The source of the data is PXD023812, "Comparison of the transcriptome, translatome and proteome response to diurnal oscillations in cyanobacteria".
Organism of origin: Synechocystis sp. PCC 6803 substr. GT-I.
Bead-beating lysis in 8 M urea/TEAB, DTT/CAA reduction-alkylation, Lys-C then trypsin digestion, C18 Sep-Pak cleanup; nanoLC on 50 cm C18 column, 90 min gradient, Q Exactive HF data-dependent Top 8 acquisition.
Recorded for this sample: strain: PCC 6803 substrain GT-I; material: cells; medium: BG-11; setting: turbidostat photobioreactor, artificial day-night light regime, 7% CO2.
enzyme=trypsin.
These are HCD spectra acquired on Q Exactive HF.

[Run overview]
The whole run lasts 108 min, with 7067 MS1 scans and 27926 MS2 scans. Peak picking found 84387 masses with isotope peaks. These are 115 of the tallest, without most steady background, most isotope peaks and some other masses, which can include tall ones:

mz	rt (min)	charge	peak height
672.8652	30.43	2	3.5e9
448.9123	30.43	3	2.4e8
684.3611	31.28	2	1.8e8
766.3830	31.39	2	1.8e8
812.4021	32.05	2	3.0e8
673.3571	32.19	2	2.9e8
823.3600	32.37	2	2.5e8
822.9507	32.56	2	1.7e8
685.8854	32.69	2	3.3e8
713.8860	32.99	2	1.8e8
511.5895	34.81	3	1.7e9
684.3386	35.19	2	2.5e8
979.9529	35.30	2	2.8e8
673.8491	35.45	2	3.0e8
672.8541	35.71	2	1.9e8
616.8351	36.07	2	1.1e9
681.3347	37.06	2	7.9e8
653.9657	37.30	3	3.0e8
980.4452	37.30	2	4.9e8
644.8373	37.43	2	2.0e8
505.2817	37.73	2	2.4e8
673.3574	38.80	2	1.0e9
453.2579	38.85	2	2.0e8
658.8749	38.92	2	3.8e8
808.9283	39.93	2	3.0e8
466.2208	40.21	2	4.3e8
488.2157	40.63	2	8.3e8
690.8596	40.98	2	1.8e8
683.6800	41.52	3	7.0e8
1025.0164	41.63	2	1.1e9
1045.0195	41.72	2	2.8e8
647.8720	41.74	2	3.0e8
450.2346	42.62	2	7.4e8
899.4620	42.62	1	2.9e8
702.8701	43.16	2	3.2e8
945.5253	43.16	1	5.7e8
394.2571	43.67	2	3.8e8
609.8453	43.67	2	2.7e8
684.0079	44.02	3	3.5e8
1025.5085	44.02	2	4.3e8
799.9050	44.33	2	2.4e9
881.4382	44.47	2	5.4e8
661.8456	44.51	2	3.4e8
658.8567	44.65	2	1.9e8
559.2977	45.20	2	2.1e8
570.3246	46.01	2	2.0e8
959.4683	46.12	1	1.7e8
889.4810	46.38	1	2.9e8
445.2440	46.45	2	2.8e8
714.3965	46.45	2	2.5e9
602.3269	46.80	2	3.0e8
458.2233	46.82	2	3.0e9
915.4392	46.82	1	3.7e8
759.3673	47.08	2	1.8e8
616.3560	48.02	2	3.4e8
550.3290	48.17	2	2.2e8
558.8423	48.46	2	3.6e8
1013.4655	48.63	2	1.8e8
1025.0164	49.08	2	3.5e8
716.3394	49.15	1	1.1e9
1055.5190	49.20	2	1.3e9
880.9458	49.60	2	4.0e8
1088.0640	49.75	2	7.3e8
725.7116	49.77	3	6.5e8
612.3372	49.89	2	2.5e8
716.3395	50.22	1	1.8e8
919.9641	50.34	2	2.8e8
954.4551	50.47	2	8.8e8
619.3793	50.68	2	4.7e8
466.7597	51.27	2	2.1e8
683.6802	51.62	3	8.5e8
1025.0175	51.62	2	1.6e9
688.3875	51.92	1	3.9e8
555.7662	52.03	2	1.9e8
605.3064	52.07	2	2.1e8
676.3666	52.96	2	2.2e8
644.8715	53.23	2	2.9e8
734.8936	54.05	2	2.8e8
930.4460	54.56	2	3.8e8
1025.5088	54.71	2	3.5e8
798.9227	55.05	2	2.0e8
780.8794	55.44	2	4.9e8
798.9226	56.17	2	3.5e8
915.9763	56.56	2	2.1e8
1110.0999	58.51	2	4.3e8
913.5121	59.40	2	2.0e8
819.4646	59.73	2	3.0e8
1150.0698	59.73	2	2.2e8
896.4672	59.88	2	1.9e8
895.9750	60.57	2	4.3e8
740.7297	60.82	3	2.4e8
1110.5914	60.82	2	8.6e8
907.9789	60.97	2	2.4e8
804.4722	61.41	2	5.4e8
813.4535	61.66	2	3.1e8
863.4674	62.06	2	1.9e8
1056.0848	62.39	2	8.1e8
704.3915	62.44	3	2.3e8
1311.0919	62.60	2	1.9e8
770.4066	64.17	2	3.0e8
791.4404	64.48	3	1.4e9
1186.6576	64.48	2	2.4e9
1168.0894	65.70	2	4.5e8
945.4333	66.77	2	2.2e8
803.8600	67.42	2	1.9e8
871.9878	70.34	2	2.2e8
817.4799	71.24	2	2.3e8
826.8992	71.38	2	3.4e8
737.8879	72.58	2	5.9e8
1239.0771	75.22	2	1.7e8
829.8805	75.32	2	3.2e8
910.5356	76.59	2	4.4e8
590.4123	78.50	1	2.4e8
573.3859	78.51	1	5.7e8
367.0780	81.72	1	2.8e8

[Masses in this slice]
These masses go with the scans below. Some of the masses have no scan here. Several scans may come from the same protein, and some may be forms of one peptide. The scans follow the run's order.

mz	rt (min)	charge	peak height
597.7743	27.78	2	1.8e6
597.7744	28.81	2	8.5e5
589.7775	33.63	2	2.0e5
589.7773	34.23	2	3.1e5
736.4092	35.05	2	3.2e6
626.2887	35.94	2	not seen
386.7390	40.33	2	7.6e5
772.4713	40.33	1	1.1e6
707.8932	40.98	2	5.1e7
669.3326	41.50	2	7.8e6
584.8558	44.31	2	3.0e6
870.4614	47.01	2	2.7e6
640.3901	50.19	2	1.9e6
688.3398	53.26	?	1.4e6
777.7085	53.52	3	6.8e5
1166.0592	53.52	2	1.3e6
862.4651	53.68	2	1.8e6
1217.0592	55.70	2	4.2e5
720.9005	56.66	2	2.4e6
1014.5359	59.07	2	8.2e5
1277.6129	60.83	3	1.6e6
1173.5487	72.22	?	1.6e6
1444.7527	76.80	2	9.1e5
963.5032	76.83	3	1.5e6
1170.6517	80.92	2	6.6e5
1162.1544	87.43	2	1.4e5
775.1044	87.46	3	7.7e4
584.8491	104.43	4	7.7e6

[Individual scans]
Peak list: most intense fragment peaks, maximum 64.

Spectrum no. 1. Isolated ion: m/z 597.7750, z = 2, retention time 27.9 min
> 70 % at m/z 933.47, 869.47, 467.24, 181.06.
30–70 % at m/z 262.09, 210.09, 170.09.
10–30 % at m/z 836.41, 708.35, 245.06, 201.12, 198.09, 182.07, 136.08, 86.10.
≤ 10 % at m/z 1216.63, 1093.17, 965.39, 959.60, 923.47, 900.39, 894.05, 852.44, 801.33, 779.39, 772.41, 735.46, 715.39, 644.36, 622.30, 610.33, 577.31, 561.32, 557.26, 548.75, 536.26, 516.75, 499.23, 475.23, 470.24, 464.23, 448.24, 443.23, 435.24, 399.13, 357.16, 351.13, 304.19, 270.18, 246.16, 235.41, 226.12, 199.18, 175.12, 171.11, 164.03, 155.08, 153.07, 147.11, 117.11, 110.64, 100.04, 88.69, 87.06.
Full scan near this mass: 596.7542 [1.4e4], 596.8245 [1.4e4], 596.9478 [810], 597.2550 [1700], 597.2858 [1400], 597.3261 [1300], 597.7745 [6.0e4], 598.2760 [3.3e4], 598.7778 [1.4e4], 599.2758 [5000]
Ranked matches:
  NM(+15.99)PGAMIAM(+15.99)AR (confidence 75%)
  NM(+15.99)PGAM(+15.99)IAMAR (confidence 25%)
From: Dihydroxy-acid dehydratase (ilvD, P74689)
Marked peaks for the leading candidate:
* 869.47 = y9-CH4SO
* 933.47 = y9
* 467.24 = y9 2+
* 262.09 = b2
* 836.41 = y8
* 86.10 = imm L/I
* 245.06 = b2-NH3
* 708.35 = y6
* 198.09 = b2-CH4SO
* 772.41 = y8-CH4SO
* 435.24 = y9-CH4SO 2+
* 464.23 = y4
* 87.06 = a1
* 577.31 = y5
* 226.12 = internal-PGA
* 779.39 = y7
* 644.36 = y6-CH4SO
* 246.16 = y2
* 155.08 = internal-PG
* 175.12 = y1
* 357.16 = internal-PGAM
* 715.39 = y7-CH4SO
* 399.13 = b4-NH3
* 470.24 = internal-PGAMI

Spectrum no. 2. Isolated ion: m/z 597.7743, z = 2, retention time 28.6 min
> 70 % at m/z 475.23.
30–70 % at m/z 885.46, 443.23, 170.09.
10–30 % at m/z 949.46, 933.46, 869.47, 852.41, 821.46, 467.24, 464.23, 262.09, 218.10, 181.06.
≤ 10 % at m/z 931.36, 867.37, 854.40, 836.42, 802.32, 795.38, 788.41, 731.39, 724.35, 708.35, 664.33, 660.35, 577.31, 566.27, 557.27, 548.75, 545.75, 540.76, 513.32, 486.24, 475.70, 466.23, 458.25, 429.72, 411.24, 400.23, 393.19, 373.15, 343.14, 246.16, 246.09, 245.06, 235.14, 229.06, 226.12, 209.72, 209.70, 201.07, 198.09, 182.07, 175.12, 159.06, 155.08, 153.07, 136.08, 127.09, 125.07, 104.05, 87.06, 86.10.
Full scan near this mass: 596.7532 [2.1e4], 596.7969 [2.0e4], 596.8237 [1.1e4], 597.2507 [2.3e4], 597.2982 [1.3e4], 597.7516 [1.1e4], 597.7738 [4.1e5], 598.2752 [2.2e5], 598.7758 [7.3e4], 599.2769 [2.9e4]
Ranked matches:
  NMPGAM(+15.99)IAM(+15.99)AR (confidence 99%)
From: Dihydroxy-acid dehydratase (ilvD, P74689)
Marked peaks:
* 475.23 = y9 2+
* 443.23 = y9-CH4SO 2+
* 885.46 = y9-CH4SO
* 218.10 = a2
* 949.46 = y9
* 464.23 = y4
* 852.41 = y8
* 577.31 = y5
* 246.09 = b2
* 788.41 = y8-CH4SO
* 86.10 = imm L/I
* 660.35 = y6-CH4SO
* 795.38 = y7
* 226.12 = internal-PGA
* 104.05 = imm M
* 175.12 = y1
* 373.15 = internal-PGAM(+15.99)
* 513.32 = y5-CH4SO
* 731.39 = y7-CH4SO
* 724.35 = y6
* 400.23 = y4-CH4SO
* 486.24 = internal-PGAM(+15.99)I
* 246.16 = y2
* 87.06 = a1
* 540.76 = y10 2+
* 393.19 = y3
* 229.06 = b2-NH3
* 343.14 = b3

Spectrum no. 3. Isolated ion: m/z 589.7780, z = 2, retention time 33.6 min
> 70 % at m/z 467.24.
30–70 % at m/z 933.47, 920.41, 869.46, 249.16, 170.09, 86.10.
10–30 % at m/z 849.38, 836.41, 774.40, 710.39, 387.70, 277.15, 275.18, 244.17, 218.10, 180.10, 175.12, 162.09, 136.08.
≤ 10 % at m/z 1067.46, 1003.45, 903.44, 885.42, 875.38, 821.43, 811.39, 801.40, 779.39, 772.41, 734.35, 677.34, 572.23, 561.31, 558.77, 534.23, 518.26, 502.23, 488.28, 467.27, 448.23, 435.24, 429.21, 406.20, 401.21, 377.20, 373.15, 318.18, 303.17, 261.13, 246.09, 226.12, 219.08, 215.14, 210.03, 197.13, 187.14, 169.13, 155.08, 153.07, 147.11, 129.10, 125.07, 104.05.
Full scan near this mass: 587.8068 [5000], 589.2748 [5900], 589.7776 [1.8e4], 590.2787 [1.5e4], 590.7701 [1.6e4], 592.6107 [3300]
Compared with scan 2, the neutral mass is about 15.99 Da lighter. Shared peaks include that scan's b2 and y1. Moved by the same mass: scan 2's y3 to 377.20, y4 to 448.23, y5 to 561.31, y7 to 779.39, y8 to 836.41.
Ranked matches:
  NMPGAM(+15.99)IAMAR (confidence 99%)
From: Dihydroxy-acid dehydratase (ilvD, P74689)
Marked peaks:
* 467.24 = y9 2+
* 869.46 = y9-CH4SO
* 86.10 = imm L/I
* 933.47 = y9
* 218.10 = a2
* 836.41 = y8
* 175.12 = y1
* 435.24 = y9-CH4SO 2+
* 448.23 = y4
* 226.12 = internal-PGA
* 246.09 = b2
* 772.41 = y8-CH4SO
* 561.31 = y5
* 104.05 = imm M
* 779.39 = y7
* 373.15 = internal-PGAM(+15.99)
* 377.20 = y3

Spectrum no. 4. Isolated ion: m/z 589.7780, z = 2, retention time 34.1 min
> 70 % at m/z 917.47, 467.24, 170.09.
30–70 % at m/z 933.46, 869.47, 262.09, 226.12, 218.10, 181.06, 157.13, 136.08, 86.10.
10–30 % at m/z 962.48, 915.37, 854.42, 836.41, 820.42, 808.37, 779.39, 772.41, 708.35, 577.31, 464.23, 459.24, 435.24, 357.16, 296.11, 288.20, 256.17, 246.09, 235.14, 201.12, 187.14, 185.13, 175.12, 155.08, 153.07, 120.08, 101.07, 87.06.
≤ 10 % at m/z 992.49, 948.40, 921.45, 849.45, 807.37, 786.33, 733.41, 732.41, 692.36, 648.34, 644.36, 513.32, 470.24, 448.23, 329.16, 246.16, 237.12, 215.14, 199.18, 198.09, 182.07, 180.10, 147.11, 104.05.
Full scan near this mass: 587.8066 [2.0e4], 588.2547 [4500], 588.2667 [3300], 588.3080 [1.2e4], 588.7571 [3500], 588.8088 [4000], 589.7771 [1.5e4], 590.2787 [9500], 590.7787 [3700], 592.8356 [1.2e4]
The same precursor as scan 3 and at about the same time. A modification may sit on another residue here, which would move the fragments between the two sites. The peaks in common include that scan's b2, y1, y7, y8, y9 and y9 2+.
Ranked matches:
  NMPGAMIAM(+15.99)AR (confidence 98%)
From: Dihydroxy-acid dehydratase (ilvD, P74689)
Marked peaks:
* 467.24 = y9 2+
* 933.46 = y9
* 218.10 = a2
* 86.10 = imm L/I
* 869.47 = y9-CH4SO
* 226.12 = internal-PGA
* 836.41 = y8
* 175.12 = y1
* 464.23 = y4
* 577.31 = y5
* 708.35 = y6
* 435.24 = y9-CH4SO 2+
* 357.16 = internal-MPGA
* 246.09 = b2
* 772.41 = y8-CH4SO
* 779.39 = y7
* 87.06 = a1
* 644.36 = y6-CH4SO
* 470.24 = internal-PGAMI
* 513.32 = y5-CH4SO
* 104.05 = imm M
* 246.16 = y2

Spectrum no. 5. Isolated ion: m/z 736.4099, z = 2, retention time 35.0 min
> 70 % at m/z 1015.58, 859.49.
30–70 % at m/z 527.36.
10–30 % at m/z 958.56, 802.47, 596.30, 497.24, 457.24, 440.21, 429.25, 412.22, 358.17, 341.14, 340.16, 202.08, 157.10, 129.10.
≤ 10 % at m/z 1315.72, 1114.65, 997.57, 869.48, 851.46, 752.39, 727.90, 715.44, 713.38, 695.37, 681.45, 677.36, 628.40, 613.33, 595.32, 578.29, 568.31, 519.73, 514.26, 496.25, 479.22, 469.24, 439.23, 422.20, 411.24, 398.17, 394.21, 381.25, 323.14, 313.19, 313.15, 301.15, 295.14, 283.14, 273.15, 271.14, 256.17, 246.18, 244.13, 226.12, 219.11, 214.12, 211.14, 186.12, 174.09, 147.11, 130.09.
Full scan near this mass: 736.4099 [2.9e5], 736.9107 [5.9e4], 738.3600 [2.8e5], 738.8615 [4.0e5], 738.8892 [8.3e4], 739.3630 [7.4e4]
Ranked matches:
  GVSNVGVGSSTPALVK (confidence 99%)
From: Sporulation protein SpoIID (spoIID, P73193)
Marked peaks:
* 1015.58 = y11
* 859.49 = y9
* 527.36 = y5
* 457.24 = b5
* 202.08 = internal-SN
* 358.17 = b4
* 958.56 = y10
* 129.10 = a2
* 440.21 = b5-NH3
* 341.14 = b4-NH3
* 340.16 = b4-H2O
* 157.10 = b2
* 802.47 = y8
* 596.30 = b7-NH3
* 497.24 = b6-NH3
* 429.25 = a5
* 1114.65 = y12
* 715.44 = y7
* 301.15 = internal-VSN
* 628.40 = y6
* 244.13 = b3
* 381.25 = internal-PALV
* 147.11 = y1
* 514.26 = b6
* 186.12 = internal-NV-CO
* 246.18 = y2
* 214.12 = internal-NV
* 613.33 = b7
* 439.23 = b5-H2O
* 997.57 = y11-H2O
* 727.90 = precursor-NH3 2+
* 496.25 = b6-H2O
* 1315.72 = y14
* 130.09 = y1-NH3
* 283.14 = internal-VSN-H2O
* 271.14 = internal-NVG
* 256.17 = internal-VGV
* 595.32 = b7-H2O
* 313.19 = internal-VGVG
* 174.09 = internal-SN-CO
* 226.12 = b3-H2O

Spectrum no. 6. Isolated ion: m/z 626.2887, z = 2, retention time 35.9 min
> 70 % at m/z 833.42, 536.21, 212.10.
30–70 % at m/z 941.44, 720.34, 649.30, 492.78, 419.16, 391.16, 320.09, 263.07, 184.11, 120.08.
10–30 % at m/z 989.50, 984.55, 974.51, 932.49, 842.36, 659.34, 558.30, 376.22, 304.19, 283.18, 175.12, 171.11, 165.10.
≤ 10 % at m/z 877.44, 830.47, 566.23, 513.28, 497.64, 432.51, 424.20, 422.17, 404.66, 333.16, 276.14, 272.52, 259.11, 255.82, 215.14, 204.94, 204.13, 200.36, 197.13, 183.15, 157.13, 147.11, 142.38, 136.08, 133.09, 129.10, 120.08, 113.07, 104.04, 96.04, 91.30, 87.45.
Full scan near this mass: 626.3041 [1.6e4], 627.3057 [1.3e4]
Ranked matches:
  M(+15.99)DGVLAIGGC(+57.02)DK (confidence 99%)
From: Dihydroxy-acid dehydratase (ilvD, P74689)
Marked peaks:
* 833.42 = y8
* 536.21 = y5
* 720.34 = y7
* 263.07 = b2
* 391.16 = a4
* 320.09 = b3
* 649.30 = y6
* 419.16 = b4
* 989.50 = y10
* 932.49 = y9
* 129.10 = y1-H2O
* 147.11 = y1
* 422.17 = y3

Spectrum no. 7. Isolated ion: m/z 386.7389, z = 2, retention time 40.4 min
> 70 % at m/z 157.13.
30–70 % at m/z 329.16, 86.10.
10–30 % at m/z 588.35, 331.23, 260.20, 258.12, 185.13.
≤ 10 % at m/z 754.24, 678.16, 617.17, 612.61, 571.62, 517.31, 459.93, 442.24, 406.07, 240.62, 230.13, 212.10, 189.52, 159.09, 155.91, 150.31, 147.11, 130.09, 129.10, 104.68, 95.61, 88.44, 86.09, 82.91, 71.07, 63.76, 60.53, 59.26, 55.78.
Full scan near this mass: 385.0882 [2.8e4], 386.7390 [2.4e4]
Ranked matches:
  AIAWALK (confidence 99%)
From: 3-oxoacyl-[acyl-carrier-protein] synthase 2 (fabF, P73283)
Marked peaks:
* 157.13 = a2
* 86.10 = imm L/I
* 329.16 = internal-AWA
* 588.35 = y5
* 185.13 = b2
* 331.23 = y3
* 260.20 = y2
* 258.12 = internal-AW
* 147.11 = y1
* 517.31 = y4
* 129.10 = y1-H2O
* 442.24 = b4
* 130.09 = y1-NH3
* 230.13 = internal-AW-CO
* 159.09 = imm W

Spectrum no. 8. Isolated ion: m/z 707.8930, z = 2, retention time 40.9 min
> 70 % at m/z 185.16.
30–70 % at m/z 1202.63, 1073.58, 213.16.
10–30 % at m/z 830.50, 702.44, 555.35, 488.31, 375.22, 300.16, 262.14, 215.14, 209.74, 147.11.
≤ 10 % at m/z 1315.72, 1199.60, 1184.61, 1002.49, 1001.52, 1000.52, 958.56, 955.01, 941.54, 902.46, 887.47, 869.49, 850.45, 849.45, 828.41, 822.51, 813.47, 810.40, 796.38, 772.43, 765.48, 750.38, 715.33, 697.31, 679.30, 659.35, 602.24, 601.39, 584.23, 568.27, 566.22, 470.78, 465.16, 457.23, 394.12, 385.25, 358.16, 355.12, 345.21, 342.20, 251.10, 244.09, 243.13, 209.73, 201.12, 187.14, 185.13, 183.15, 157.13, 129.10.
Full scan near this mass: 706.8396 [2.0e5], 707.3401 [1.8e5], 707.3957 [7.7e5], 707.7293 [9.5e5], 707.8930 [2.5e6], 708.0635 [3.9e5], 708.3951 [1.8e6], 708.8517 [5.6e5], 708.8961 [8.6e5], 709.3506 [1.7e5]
Ranked matches:
  VLEDQQTILLDK (confidence 99%)
From: 3-oxoacyl-[acyl-carrier-protein] synthase 2 (fabF, P73283)
Marked peaks:
* 185.16 = a2
* 213.16 = b2
* 1202.63 = y10
* 1073.58 = y9
* 488.31 = y4
* 262.14 = y2
* 702.44 = y6
* 375.22 = y3
* 147.11 = y1
* 830.50 = y7
* 215.14 = internal-TI
* 1184.61 = y10-H2O
* 243.13 = internal-LE
* 958.56 = y8
* 601.39 = y5
* 941.54 = y8-NH3
* 1315.72 = y11
* 342.20 = b3
* 470.78 = y8-H2O 2+
* 813.47 = y7-NH3
* 129.10 = y1-H2O
* 187.14 = internal-TI-CO
* 457.23 = b4
* 358.16 = internal-LED
* 796.38 = b7-H2O
* 244.09 = internal-DQ

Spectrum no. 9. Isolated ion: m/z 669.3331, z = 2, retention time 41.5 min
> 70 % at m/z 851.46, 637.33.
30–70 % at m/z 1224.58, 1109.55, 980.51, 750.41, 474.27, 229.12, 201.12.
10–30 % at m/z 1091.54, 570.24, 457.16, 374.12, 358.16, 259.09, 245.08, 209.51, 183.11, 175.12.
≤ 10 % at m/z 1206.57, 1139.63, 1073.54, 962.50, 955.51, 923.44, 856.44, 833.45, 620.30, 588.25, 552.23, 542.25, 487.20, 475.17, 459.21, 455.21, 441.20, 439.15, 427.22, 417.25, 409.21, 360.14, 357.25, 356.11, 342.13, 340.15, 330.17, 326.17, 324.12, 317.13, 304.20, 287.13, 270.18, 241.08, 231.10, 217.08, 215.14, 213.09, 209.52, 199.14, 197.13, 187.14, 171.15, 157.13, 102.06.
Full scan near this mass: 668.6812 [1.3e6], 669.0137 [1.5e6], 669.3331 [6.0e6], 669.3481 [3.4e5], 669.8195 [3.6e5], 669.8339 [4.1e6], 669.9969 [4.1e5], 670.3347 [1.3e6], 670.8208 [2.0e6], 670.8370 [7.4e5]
Ranked matches:
  IDEETLYGIER (confidence 99%)
From: Dihydroxy-acid dehydratase (ilvD, P74689)
Marked peaks:
* 637.33 = y5
* 851.46 = y7
* 229.12 = b2
* 474.27 = y4
* 1224.58 = y10
* 750.41 = y6
* 1109.55 = y9
* 980.51 = y8
* 201.12 = a2
* 358.16 = b3
* 245.08 = internal-DE
* 175.12 = y1
* 374.12 = internal-DEE
* 570.24 = b5-H2O
* 1091.54 = y9-H2O
* 259.09 = internal-EE
* 342.13 = internal-EET-H2O
* 1206.57 = y10-H2O
* 102.06 = imm E
* 487.20 = b4
* 241.08 = internal-EE-H2O
* 217.08 = internal-DE-CO
* 588.25 = b5
* 962.50 = y8-H2O
* 417.25 = y3
* 475.17 = internal-DEET
* 213.09 = internal-ET-H2O
* 215.14 = internal-TL
* 287.13 = y2-NH3
* 231.10 = internal-ET
* 360.14 = internal-EET
* 356.11 = internal-DEE-H2O
* 330.17 = a3
* 620.30 = y5-NH3
* 833.45 = y7-H2O
* 187.14 = internal-TL-CO
* 197.13 = internal-TL-H2O
* 459.21 = a4
* 340.15 = b3-H2O

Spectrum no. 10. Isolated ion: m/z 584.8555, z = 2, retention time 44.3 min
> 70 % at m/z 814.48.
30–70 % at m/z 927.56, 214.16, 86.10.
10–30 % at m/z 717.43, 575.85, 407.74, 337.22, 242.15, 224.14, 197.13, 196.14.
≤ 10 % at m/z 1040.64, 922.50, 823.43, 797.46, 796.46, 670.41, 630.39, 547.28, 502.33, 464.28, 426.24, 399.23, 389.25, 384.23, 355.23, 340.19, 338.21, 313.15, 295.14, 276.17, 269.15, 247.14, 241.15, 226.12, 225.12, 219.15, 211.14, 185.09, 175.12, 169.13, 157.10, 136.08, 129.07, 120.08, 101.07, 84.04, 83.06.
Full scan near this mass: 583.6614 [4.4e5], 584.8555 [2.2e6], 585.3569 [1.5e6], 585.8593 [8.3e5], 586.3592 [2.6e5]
Ranked matches:
  QILPSQILTR (confidence 99%)
From: Dihydroxy-acid dehydratase (ilvD, P74689)
Marked peaks:
* 814.48 = y7
* 214.16 = a2
* 927.56 = y8
* 86.10 = imm L/I
* 242.15 = b2
* 407.74 = y7 2+
* 575.85 = precursor-H2O 2+
* 224.14 = b2-H2O
* 337.22 = b3-H2O
* 717.43 = y6
* 355.23 = b3
* 502.33 = y4
* 175.12 = y1
* 630.39 = y5
* 464.28 = y8 2+
* 389.25 = y3
* 225.12 = b2-NH3
* 101.07 = a1
* 338.21 = b3-NH3
* 313.15 = internal-PSQ
* 84.04 = imm Q-NH3
* 185.09 = internal-PS
* 426.24 = internal-LPSQ
* 276.17 = y2
* 157.10 = internal-PS-CO
* 295.14 = internal-PSQ-H2O
* 797.46 = y7-NH3
* 796.46 = y7-H2O
* 399.23 = y7-NH3 2+
* 1040.64 = y9
* 211.14 = internal-LP

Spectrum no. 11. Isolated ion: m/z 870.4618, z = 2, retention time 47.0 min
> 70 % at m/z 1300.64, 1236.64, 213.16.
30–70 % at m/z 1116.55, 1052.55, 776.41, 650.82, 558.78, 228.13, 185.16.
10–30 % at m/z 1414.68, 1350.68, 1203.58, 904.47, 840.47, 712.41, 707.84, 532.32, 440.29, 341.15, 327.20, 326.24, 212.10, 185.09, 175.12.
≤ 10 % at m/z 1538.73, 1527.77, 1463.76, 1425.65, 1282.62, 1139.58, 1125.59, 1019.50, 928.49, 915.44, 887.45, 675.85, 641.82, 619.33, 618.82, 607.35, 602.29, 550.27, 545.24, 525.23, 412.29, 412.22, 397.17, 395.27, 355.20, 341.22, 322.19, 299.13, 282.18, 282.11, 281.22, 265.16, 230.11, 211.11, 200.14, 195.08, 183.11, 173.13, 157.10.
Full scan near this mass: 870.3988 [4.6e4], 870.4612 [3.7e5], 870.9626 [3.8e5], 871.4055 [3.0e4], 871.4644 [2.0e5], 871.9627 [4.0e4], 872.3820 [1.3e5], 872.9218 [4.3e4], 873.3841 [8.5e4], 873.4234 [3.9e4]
Ranked matches:
  IVINPSPDQPM(+15.99)PLFR (confidence 99%)
From: Slr0431 protein (slr0431, Q55113)
Marked peaks:
* 213.16 = b2
* 1300.64 = y11
* 1236.64 = y11-CH4SO
* 1116.55 = y9
* 185.16 = a2
* 650.82 = y11 2+
* 776.41 = y6
* 558.78 = y9 2+
* 1052.55 = y9-CH4SO
* 228.13 = internal-IN
* 326.24 = b3
* 212.10 = internal-NP
* 904.47 = y7
* 532.32 = y4
* 440.29 = b4
* 327.20 = internal-VIN
* 1414.68 = y12
* 1350.68 = y12-CH4SO
* 1203.58 = y10
* 707.84 = y12 2+
* 840.47 = y7-CH4SO
* 175.12 = y1
* 185.09 = internal-PS
* 712.41 = y6-CH4SO
* 341.15 = internal-PDQ
* 602.29 = y10 2+
* 1139.58 = y10-CH4SO
* 200.14 = internal-IN-CO
* 299.13 = internal-NPS
* 157.10 = internal-PS-CO
* 619.33 = y11-CH4SO 2+ iso1
* 618.82 = y11-CH4SO 2+
* 322.19 = y2
* 1527.77 = y13
* 641.82 = y11-H2O 2+
* 1019.50 = y8
* 525.23 = internal-PSPDQ
* 1463.76 = y13-CH4SO
* 412.22 = internal-INPS
* 412.29 = a4
* 675.85 = y12-CH4SO 2+
* 887.45 = y7-NH3
* 550.27 = y9-NH3 2+
* 397.17 = internal-PSPD
* 607.35 = b6-NH3
* 1282.62 = y11-H2O

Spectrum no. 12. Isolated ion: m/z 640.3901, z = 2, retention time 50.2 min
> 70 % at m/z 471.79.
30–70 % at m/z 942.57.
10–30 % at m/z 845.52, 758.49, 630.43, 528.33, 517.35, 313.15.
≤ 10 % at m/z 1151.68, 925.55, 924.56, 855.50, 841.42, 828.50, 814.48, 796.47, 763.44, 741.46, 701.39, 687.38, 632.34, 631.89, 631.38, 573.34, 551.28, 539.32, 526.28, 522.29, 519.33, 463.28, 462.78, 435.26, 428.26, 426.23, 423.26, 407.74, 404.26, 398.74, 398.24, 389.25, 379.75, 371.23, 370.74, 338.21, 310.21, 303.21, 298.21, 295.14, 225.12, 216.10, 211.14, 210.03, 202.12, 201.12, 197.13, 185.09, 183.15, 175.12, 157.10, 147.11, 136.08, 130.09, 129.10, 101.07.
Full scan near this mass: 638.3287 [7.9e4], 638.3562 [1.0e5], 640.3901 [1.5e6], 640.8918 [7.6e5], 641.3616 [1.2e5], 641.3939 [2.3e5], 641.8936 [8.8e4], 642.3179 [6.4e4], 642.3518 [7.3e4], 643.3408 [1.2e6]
Ranked matches:
  (-17.03)-QILPSQILTRK (confidence 99%)
From: Dihydroxy-acid dehydratase (ilvD, P74689)
Marked peaks:
* 471.79 = y8 2+
* 942.57 = y8
* 517.35 = y4
* 845.52 = y7
* 630.43 = y5
* 528.33 = y9 2+
* 313.15 = internal-PSQ
* 758.49 = y6
* 463.28 = y8-NH3 2+
* 404.26 = y3
* 295.14 = internal-PSQ-H2O
* 185.09 = internal-PS
* 423.26 = y7 2+
* 426.23 = internal-LPSQ
* 157.10 = internal-PS-CO
* 462.78 = y8-H2O 2+
* 338.21 = b3
* 183.15 = internal-LP-CO
* 147.11 = y1
* 197.13 = a2
* 303.21 = y2
* 925.55 = y8-NH3
* 101.07 = imm Q
* 211.14 = internal-LP
* 539.32 = internal-PSQIL
* 631.89 = precursor-H2O 2+ iso1
* 379.75 = y6 2+
* 763.44 = b7
* 129.10 = y1-H2O
* 741.46 = y6-NH3
* 631.38 = precursor-H2O 2+
* 225.12 = b2
* 371.23 = y6-NH3 2+
* 828.50 = y7-NH3
* 370.74 = y6-H2O 2+
* 519.33 = y9-H2O 2+
* 216.10 = internal-SQ
* 435.26 = b4
* 924.56 = y8-H2O
* 632.34 = b6-H2O
* 522.29 = b5
* 310.21 = a3
* 130.09 = y1-NH3

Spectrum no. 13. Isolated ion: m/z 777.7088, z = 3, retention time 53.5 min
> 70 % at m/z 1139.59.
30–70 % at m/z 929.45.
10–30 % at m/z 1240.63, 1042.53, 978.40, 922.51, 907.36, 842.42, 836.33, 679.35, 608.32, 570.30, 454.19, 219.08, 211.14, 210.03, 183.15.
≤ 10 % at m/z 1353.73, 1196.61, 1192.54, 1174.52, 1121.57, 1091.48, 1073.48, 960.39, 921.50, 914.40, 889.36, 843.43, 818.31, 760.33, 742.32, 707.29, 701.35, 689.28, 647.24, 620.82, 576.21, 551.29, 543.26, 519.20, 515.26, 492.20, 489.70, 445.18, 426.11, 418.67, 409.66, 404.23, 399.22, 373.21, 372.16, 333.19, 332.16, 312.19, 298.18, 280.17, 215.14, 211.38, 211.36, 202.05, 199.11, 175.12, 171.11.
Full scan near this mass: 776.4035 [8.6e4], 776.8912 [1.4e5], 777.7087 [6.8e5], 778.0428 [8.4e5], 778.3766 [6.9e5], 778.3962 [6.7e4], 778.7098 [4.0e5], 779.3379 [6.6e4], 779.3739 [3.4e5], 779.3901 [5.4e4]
Ranked matches:
  AM(+15.99)IC(+57.02)GGTEAAITPLSYAGFASAR (confidence 99%)
From: 3-oxoacyl-[acyl-carrier-protein] synthase 2 (fabF, P73283)
Marked peaks:
* 1139.59 = y11
* 929.45 = y9
* 608.32 = y6
* 679.35 = y7
* 978.40 = b10
* 1240.63 = y12
* 842.42 = y8
* 219.08 = b2
* 570.30 = y11 2+
* 183.15 = internal-PL-CO
* 1042.53 = y10
* 907.36 = b9
* 836.33 = b8
* 211.14 = internal-PL
* 960.39 = b10-H2O
* 280.17 = internal-PLS-H2O
* 620.82 = y12 2+
* 298.18 = internal-PLS
* 889.36 = b9-H2O
* 1192.54 = b12
* 551.29 = y5
* 175.12 = y1
* 332.16 = b3
* 1174.52 = b12-H2O
* 1091.48 = b11
* 914.40 = b10-CH4SO
* 333.19 = y3
* 404.23 = y4
* 1353.73 = y13
* 1121.57 = y11-H2O
* 818.31 = b8-H2O
* 312.19 = internal-ITP
* 492.20 = b4
* 215.14 = internal-IT
* 199.11 = internal-TP
* 1073.48 = b11-H2O
* 707.29 = b7
* 399.22 = internal-TPLS
* 171.11 = internal-TP-CO

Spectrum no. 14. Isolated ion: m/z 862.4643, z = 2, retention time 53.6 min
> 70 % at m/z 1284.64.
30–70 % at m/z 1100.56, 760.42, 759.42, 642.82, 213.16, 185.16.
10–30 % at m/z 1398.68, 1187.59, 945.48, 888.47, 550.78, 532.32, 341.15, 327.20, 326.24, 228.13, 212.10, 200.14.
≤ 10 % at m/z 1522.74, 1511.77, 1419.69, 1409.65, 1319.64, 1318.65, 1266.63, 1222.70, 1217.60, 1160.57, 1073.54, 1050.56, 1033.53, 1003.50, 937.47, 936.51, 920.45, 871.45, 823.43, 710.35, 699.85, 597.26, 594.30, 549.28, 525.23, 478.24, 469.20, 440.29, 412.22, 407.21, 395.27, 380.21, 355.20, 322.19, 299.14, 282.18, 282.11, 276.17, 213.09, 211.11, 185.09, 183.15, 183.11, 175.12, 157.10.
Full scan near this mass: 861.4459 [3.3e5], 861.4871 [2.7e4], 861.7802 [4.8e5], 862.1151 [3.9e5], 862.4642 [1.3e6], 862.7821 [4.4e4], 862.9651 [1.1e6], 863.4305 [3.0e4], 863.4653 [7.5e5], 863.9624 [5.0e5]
Compared with scan 11, this peptide measures about 16.00 Da lighter. Recurring here: that scan's b2, b3, b4, y1, y2 and y4. Moved by the same mass, divided by the ion's charge: scan 11's y6 to 760.42, y7 to 888.47, y8 to 1003.50, y9 to 1100.56, y9 2+ to 550.78.
Ranked matches:
  IVINPSPDQPMPLFR (confidence 99%)
From: Slr0431 protein (slr0431, Q55113)
Marked peaks:
* 1284.64 = y11
* 213.16 = b2
* 1100.56 = y9
* 760.42 = y6
* 185.16 = a2
* 642.82 = y11 2+
* 888.47 = y7
* 1398.68 = y12
* 550.78 = y9 2+
* 1187.59 = y10
* 532.32 = y4
* 326.24 = b3
* 341.15 = internal-PDQ
* 327.20 = internal-VIN
* 212.10 = internal-NP
* 440.29 = b4
* 699.85 = y12 2+
* 185.09 = internal-PS
* 1511.77 = y13
* 175.12 = y1
* 594.30 = y10 2+
* 871.45 = y7-NH3
* 157.10 = internal-PS-CO
* 1003.50 = y8
* 299.14 = internal-NPS
* 213.09 = internal-PD
* 322.19 = y2
* 525.23 = internal-PSPDQ
* 1266.63 = y11-H2O
* 412.22 = internal-INPS
Probably mixed in: NLPDQQQLILTTGSQGEPLAAMTR (3+), giving b2 228.13, y2 276.17, y3 407.21, y4 478.24, y5 549.28, y7 759.42, y9 945.48, b9 1050.56, y10 1073.54, y11 1160.57, y12 1217.60, y13 1318.65, y14 1419.69

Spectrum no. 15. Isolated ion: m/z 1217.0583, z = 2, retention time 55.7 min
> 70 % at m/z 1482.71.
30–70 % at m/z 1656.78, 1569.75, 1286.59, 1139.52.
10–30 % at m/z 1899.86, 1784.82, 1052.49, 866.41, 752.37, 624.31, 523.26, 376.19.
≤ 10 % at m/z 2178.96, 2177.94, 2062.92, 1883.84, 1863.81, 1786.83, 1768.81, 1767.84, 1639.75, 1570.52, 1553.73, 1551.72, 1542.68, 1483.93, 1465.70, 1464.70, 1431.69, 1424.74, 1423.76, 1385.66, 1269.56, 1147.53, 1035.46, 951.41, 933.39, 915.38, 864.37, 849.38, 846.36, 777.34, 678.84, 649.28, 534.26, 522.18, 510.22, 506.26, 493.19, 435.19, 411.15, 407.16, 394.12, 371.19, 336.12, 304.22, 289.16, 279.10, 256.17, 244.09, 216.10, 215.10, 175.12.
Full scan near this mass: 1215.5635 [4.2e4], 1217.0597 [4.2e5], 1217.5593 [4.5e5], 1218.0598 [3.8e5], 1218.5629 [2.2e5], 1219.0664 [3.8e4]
Ranked matches:
  GVVDYDQSSPVFSWNQTFSNR (confidence 99%)
From: Sporulation protein SpoIID (spoIID, P73193)
Marked peaks:
* 1482.71 = y12
* 1139.52 = y9
* 1286.59 = y10
* 1569.75 = y13
* 1656.78 = y14
* 376.19 = y3
* 866.41 = y7
* 1052.49 = y8
* 624.31 = y5
* 1899.86 = y16
* 523.26 = y4
* 1784.82 = y15
* 752.37 = y6
* 371.19 = b4
* 175.12 = y1
* 279.10 = internal-DY
* 493.19 = internal-VDYD
* 534.26 = b5
* 864.37 = b8
* 649.28 = b6
* 522.18 = internal-DYDQ
* 933.39 = b9-H2O
* 2178.96 = y18 iso1
* 407.16 = internal-YDQ
* 777.34 = b7
* 289.16 = y2
* 394.12 = internal-DYD
* 951.41 = b9
* 506.26 = a5
* 216.10 = internal-QS
* 256.17 = b3
* 1035.46 = y8-NH3
* 846.36 = b8-H2O
* 1464.70 = y12-H2O
* 1147.53 = b11
* 244.09 = internal-DQ
* 215.10 = internal-VD
* 849.38 = y7-NH3
* 1639.75 = y14-NH3
* 2177.94 = y18
* 1385.66 = y11
* 1269.56 = y10-NH3
* 2062.92 = y17

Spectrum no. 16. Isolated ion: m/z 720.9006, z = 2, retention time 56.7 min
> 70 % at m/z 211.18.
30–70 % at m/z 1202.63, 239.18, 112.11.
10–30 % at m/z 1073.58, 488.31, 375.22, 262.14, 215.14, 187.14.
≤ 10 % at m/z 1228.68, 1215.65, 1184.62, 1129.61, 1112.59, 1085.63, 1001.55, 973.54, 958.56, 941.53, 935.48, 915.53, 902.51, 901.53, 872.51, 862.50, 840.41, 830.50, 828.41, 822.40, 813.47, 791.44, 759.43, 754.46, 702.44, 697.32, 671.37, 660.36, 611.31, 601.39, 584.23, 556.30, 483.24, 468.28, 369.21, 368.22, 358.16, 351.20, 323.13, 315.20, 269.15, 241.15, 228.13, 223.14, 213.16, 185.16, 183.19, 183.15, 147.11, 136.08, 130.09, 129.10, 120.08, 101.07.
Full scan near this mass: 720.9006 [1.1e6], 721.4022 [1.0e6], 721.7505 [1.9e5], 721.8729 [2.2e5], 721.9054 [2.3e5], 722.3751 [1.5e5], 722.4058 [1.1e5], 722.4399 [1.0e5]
Ranked matches:
  (+26.02)-VLEDQQTILLDK (confidence 45%)
From: 3-oxoacyl-[acyl-carrier-protein] synthase 2 (fabF, P73283), if the peptide is right
Marked peaks:
* 211.18 = a2
* 239.18 = b2
* 1202.63 = y10
* 1073.58 = y9
* 488.31 = y4
* 262.14 = y2
* 215.14 = internal-TI
* 375.22 = y3
* 187.14 = internal-TI-CO
* 147.11 = y1
* 702.44 = y6
* 368.22 = b3
* 958.56 = y8
* 1184.62 = y10-H2O
* 830.50 = y7
* 822.40 = b7-H2O
* 941.53 = y8-NH3
* 483.24 = b4
* 601.39 = y5
* 358.16 = internal-LED
* 840.41 = b7
* 129.10 = y1-H2O
* 611.31 = b5
* 101.07 = imm Q
* 130.09 = y1-NH3
* 935.48 = b8-H2O
* 813.47 = y7-NH3

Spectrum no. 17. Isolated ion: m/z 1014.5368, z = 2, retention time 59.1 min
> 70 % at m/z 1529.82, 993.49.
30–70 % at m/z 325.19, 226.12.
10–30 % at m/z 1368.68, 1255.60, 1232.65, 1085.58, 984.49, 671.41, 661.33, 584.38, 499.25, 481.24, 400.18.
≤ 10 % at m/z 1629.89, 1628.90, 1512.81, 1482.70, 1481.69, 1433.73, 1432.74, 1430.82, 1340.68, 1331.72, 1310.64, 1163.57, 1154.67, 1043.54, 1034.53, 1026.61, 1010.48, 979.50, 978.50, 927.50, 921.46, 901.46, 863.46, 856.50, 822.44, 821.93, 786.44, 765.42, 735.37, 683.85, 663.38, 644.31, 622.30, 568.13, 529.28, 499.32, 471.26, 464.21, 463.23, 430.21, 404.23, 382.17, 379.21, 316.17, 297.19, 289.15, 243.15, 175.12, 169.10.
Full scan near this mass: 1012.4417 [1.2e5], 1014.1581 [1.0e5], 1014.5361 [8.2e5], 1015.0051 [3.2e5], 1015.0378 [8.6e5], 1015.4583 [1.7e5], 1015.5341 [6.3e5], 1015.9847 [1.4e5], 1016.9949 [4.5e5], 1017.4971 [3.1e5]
Ranked matches:
  SSPQVPTVFAIDDSPLNLK (confidence 99%)
From: Regulatory components of sensory transduction system (slr1305, P72843)
Marked peaks:
* 1529.82 = y14
* 325.19 = internal-PQV
* 400.18 = b4
* 1232.65 = y11
* 499.25 = b5
* 671.41 = y6
* 584.38 = y5
* 1085.58 = y10
* 481.24 = b5-H2O
* 901.46 = y8
* 471.26 = a5
* 786.44 = y7
* 382.17 = b4-H2O
* 1512.81 = y14-NH3
* 1629.89 = y15 iso1
* 1331.72 = y12
* 927.50 = y17 2+
* 1628.90 = y15
* 765.42 = y14 2+
Probably mixed in: WGDSTGNFNQWIQDGFR (2+), giving y1 175.12, y3 379.21, y5 622.30, y6 735.37, y7 921.46, y10 1310.64, y12 1481.69

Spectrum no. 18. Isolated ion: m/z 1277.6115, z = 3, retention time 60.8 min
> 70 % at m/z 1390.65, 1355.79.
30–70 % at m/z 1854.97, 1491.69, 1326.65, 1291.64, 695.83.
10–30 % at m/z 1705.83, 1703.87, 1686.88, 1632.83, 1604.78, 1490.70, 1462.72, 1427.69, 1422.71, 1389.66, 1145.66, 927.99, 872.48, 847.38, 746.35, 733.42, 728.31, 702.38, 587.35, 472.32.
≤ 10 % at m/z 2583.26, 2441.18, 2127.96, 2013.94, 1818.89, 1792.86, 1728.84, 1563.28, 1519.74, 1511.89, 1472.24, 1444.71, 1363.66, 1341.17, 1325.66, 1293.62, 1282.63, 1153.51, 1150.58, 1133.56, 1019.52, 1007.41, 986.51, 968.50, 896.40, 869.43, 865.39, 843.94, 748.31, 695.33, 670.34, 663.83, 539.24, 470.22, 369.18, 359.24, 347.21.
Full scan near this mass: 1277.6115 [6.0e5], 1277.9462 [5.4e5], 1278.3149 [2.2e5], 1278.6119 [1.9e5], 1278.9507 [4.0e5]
Ranked matches:
  AVGFGDDDFTKPIVGIAN(+0.98)GYSTITPC(+57.02)NM(+15.99)GIN(+0.98)DLALR (confidence 95%)
From: Dihydroxy-acid dehydratase (ilvD, P74689)
Marked peaks:
* 1390.65 = y12
* 1491.69 = y13
* 695.83 = y12 2+
* 1326.65 = y12-CH4SO
* 702.38 = y6
* 587.35 = y5
* 1462.72 = b14
* 472.32 = y4
* 1427.69 = y13-CH4SO
* 1703.87 = b17
* 1632.83 = b16
* 746.35 = y13 2+
* 872.48 = y8
* 1604.78 = y14
* 1705.83 = y15
* 1153.51 = b11
* 1792.86 = y16
* 1363.66 = b13
* 1133.56 = y10
* 1818.89 = b18
* 1444.71 = b14-H2O
* 359.24 = y3
* 2127.96 = y19
* 1519.74 = b15
* 1007.41 = b10-H2O
* 1282.63 = y24-NH3 2+
* 663.83 = y12-CH4SO 2+
* 2441.18 = b24
* 1019.52 = y9

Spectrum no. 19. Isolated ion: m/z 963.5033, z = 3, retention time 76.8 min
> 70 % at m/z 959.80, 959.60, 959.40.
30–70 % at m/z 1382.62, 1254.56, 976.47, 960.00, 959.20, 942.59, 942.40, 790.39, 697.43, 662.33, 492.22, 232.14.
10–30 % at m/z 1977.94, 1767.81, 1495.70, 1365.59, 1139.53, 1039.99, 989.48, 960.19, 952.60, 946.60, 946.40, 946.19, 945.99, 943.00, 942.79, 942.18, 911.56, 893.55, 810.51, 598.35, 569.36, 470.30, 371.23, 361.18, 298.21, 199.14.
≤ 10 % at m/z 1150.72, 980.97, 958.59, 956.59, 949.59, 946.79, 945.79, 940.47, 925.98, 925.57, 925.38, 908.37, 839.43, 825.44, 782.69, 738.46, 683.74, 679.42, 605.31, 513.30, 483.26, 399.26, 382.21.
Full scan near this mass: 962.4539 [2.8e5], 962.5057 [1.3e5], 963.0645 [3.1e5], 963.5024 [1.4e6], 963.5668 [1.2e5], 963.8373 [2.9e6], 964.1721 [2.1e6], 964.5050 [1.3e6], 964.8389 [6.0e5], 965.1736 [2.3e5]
Ranked matches:
  VVVTGLGAITPIGNTLQDYWQGLMEGR (confidence 99%)
From: 3-oxoacyl-[acyl-carrier-protein] synthase 2 (fabF, P73283)
Marked peaks:
* 662.33 = y6
* 976.47 = y8
* 1382.62 = y11
* 790.39 = y7
* 1254.56 = y10
* 492.22 = y4
* 232.14 = y2
* 697.43 = b8
* 1139.53 = y9
* 199.14 = b2
* 810.51 = b9
* 361.18 = y3
* 989.48 = y17 2+
* 1495.70 = y12
* 911.56 = b10
* 1767.81 = y15
* 371.23 = internal-VTGL
* 569.36 = b6
* 298.21 = b3
* 1365.59 = y11-NH3
* 1039.99 = y18 2+
* 1977.94 = y17
* 893.55 = b10-H2O
* 382.21 = internal-PIGN
* 980.97 = y17-NH3 2+
* 483.26 = internal-PIGNT
* 605.31 = y5
* 679.42 = b8-H2O
* 399.26 = b4

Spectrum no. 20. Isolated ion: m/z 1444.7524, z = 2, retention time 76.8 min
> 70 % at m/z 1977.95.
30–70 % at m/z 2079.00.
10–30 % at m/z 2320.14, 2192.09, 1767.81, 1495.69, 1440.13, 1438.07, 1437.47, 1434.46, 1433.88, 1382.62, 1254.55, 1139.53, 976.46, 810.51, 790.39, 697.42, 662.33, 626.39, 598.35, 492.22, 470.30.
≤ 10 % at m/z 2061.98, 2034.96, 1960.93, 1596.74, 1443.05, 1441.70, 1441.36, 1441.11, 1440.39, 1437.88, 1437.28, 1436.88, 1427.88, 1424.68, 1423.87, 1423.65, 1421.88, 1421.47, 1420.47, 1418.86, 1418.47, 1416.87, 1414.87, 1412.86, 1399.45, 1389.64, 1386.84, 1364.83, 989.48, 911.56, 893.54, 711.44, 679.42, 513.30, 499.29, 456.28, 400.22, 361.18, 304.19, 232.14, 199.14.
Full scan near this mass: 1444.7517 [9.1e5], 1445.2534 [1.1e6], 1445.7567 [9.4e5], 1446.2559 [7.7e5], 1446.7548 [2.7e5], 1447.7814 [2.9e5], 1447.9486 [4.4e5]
The same neutral mass as scan 19, in a different charge state and at about the same time. Recurring here: that scan's y8, y9, y10, y11, y12, y15, y17 and y17 2+.
Ranked matches:
  VVVTGLGAITPIGNTLQDYWQGLMEGR (confidence 99%)
From: 3-oxoacyl-[acyl-carrier-protein] synthase 2 (fabF, P73283)
Marked peaks:
* 1977.95 = y17
* 2079.00 = y18
* 697.42 = b8
* 1767.81 = y15
* 1139.53 = y9
* 2192.09 = y19
* 2320.14 = y21
* 662.33 = y6
* 492.22 = y4
* 1382.62 = y11
* 790.39 = y7
* 810.51 = b9
* 1495.69 = y12
* 626.39 = b7
* 976.46 = y8
* 1254.55 = y10
* 679.42 = b8-H2O
* 911.56 = b10
* 1960.93 = y17-NH3
* 893.54 = b10-H2O
* 232.14 = y2
* 456.28 = b5
* 199.14 = b2
* 1596.74 = y13
* 2061.98 = y18-NH3
* 989.48 = y17 2+
* 361.18 = y3

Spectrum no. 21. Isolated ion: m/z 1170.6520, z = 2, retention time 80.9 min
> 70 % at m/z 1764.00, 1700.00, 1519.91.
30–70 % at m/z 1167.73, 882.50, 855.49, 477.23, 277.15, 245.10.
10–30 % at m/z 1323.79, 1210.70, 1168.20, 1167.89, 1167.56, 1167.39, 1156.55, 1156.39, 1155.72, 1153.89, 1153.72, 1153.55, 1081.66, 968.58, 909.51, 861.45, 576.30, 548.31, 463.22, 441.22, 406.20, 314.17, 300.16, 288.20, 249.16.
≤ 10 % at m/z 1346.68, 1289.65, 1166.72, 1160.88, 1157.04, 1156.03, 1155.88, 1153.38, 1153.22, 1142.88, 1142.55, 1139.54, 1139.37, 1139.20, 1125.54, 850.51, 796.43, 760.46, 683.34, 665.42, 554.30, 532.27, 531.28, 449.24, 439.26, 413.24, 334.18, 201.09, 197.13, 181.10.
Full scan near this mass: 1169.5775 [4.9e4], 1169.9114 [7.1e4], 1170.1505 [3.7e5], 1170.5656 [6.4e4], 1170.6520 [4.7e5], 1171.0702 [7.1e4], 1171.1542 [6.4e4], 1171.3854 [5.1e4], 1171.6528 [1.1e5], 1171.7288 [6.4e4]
Ranked matches:
  YIEAVPM(+15.99)PVLEILPLIEDIR picked at isotope +1 (confidence 98%)
From: Light-independent protochlorophyllide reductase iron-sulfur ATP-binding protein (chlL, P28373)
Marked peaks:
* 1700.00 = y15-CH4SO
* 1764.00 = y15
* 1519.91 = y13
* 477.23 = b4
* 245.10 = internal-PM(+15.99)
* 855.49 = y7
* 277.15 = b2
* 882.50 = y15 2+
* 406.20 = b3
* 249.16 = a2
* 968.58 = y8
* 288.20 = y2
* 1323.79 = y11
* 1210.70 = y10
* 441.22 = internal-VPM(+15.99)P
* 300.16 = internal-EAV
* 1081.66 = y9
* 576.30 = b5
* 548.31 = a5
* 314.17 = internal-IEA
* 760.46 = y13 2+
* 554.30 = internal-PM(+15.99)PVL
* 201.09 = internal-EA
* 683.34 = internal-PM(+15.99)PVLE
* 850.51 = y15-CH4SO 2+
* 532.27 = y4
* 449.24 = a4
* 197.13 = internal-VP
* 665.42 = internal-PVLEIL
* 439.26 = internal-PVLE

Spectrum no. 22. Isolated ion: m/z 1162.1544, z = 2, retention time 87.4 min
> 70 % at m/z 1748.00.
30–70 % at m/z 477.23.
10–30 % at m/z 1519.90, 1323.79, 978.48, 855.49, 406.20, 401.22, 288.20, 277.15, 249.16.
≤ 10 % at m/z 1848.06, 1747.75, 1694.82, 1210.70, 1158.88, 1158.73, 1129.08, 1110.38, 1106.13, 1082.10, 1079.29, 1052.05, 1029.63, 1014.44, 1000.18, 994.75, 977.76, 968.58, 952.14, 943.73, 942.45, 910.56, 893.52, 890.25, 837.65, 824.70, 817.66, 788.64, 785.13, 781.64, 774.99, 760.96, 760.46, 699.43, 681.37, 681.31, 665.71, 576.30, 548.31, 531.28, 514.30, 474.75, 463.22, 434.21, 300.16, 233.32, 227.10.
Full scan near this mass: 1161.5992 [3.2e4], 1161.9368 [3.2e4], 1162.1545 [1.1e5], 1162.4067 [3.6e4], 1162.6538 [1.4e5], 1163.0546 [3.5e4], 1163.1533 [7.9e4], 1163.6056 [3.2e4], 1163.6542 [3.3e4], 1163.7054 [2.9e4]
Ranked matches:
  YIEAVPMPVLEILPLIEDIR (confidence 99%)
From: Light-independent protochlorophyllide reductase iron-sulfur ATP-binding protein (chlL, P28373)
Marked peaks:
* 1748.00 = y15
* 477.23 = b4
* 855.49 = y7
* 1519.90 = y13
* 288.20 = y2
* 277.15 = b2
* 406.20 = b3
* 1323.79 = y11
* 249.16 = a2
* 576.30 = b5
* 548.31 = a5
* 300.16 = internal-EAV
* 968.58 = y8
* 1210.70 = y10
* 760.96 = y13 2+ iso1
* 760.46 = y13 2+

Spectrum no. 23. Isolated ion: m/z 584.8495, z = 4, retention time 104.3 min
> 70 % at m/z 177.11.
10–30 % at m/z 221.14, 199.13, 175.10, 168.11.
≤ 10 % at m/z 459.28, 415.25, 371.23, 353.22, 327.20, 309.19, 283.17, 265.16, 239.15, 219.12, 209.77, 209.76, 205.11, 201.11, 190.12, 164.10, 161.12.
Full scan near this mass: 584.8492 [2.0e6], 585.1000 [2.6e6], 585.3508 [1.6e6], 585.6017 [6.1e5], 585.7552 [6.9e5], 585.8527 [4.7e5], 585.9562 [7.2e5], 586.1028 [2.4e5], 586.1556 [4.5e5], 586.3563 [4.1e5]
Ranked matches: unassigned

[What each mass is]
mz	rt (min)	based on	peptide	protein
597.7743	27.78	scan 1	NM(+15.99)PGAMIAM(+15.99)AR (site uncertain)	ilvD
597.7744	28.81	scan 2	NMPGAM(+15.99)IAM(+15.99)AR	ilvD
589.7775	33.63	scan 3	NMPGAM(+15.99)IAMAR	ilvD
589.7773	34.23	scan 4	NMPGAMIAM(+15.99)AR	ilvD
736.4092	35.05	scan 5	GVSNVGVGSSTPALVK	spoIID
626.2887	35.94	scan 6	M(+15.99)DGVLAIGGC(+57.02)DK	ilvD
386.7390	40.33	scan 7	AIAWALK	fabF
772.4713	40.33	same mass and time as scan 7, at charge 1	AIAWALK	fabF
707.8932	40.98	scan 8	VLEDQQTILLDK	fabF
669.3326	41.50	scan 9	IDEETLYGIER	ilvD
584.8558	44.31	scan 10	QILPSQILTR	ilvD
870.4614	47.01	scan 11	IVINPSPDQPM(+15.99)PLFR	Slr0431 protein (Q55113)
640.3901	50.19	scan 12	(-17.03)-QILPSQILTRK	ilvD
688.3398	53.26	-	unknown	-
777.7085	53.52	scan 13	AM(+15.99)IC(+57.02)GGTEAAITPLSYAGFASAR	fabF
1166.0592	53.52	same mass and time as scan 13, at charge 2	AM(+15.99)IC(+57.02)GGTEAAITPLSYAGFASAR	fabF
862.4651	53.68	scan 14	IVINPSPDQPMPLFR	Slr0431 protein (Q55113)
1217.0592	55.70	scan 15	GVVDYDQSSPVFSWNQTFSNR	spoIID
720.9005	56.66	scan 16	(+26.02)-VLEDQQTILLDK (only a guess)	fabF, if the peptide is right
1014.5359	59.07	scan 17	SSPQVPTVFAIDDSPLNLK	Regulatory components of sensory transduction system (P72843)
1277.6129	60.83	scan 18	AVGFGDDDFTKPIVGIAN(+0.98)GYSTITPC(+57.02)NM(+15.99)GIN(+0.98)DLALR	ilvD
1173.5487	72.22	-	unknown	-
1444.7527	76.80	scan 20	VVVTGLGAITPIGNTLQDYWQGLMEGR	fabF
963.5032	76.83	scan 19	VVVTGLGAITPIGNTLQDYWQGLMEGR	fabF
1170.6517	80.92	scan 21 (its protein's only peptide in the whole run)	YIEAVPM(+15.99)PVLEILPLIEDIR picked at isotope +1	chlL (rests on one peptide)
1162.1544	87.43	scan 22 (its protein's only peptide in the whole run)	YIEAVPMPVLEILPLIEDIR	chlL (rests on one peptide)
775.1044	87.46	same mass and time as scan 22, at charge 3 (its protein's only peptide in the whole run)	YIEAVPMPVLEILPLIEDIR	chlL (rests on one peptide)
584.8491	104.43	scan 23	unknown	-

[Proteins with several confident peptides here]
- Scans 1, 2, 3, 4, 6, 9, 10, 12 and 18: 6 peptides of Dihydroxy-acid dehydratase (ilvD, P74689). These scans cover residues 25-60, 114-136, 176-186 and 246-256 of its 561 residues.
- Scans 5 and 15: 2 peptides of Sporulation protein SpoIID (spoIID, P73193). These scans cover residues 60-75 and 260-280 of its 391 residues.
- Scans 7, 8, 13, 19 and 20: 4 peptides of 3-oxoacyl-[acyl-carrier-protein] synthase 2 (fabF, P73283). These scans cover residues 9-35, 117-128, 188-210 and 286-292 of its 416 residues. Scan 16 may belong here too.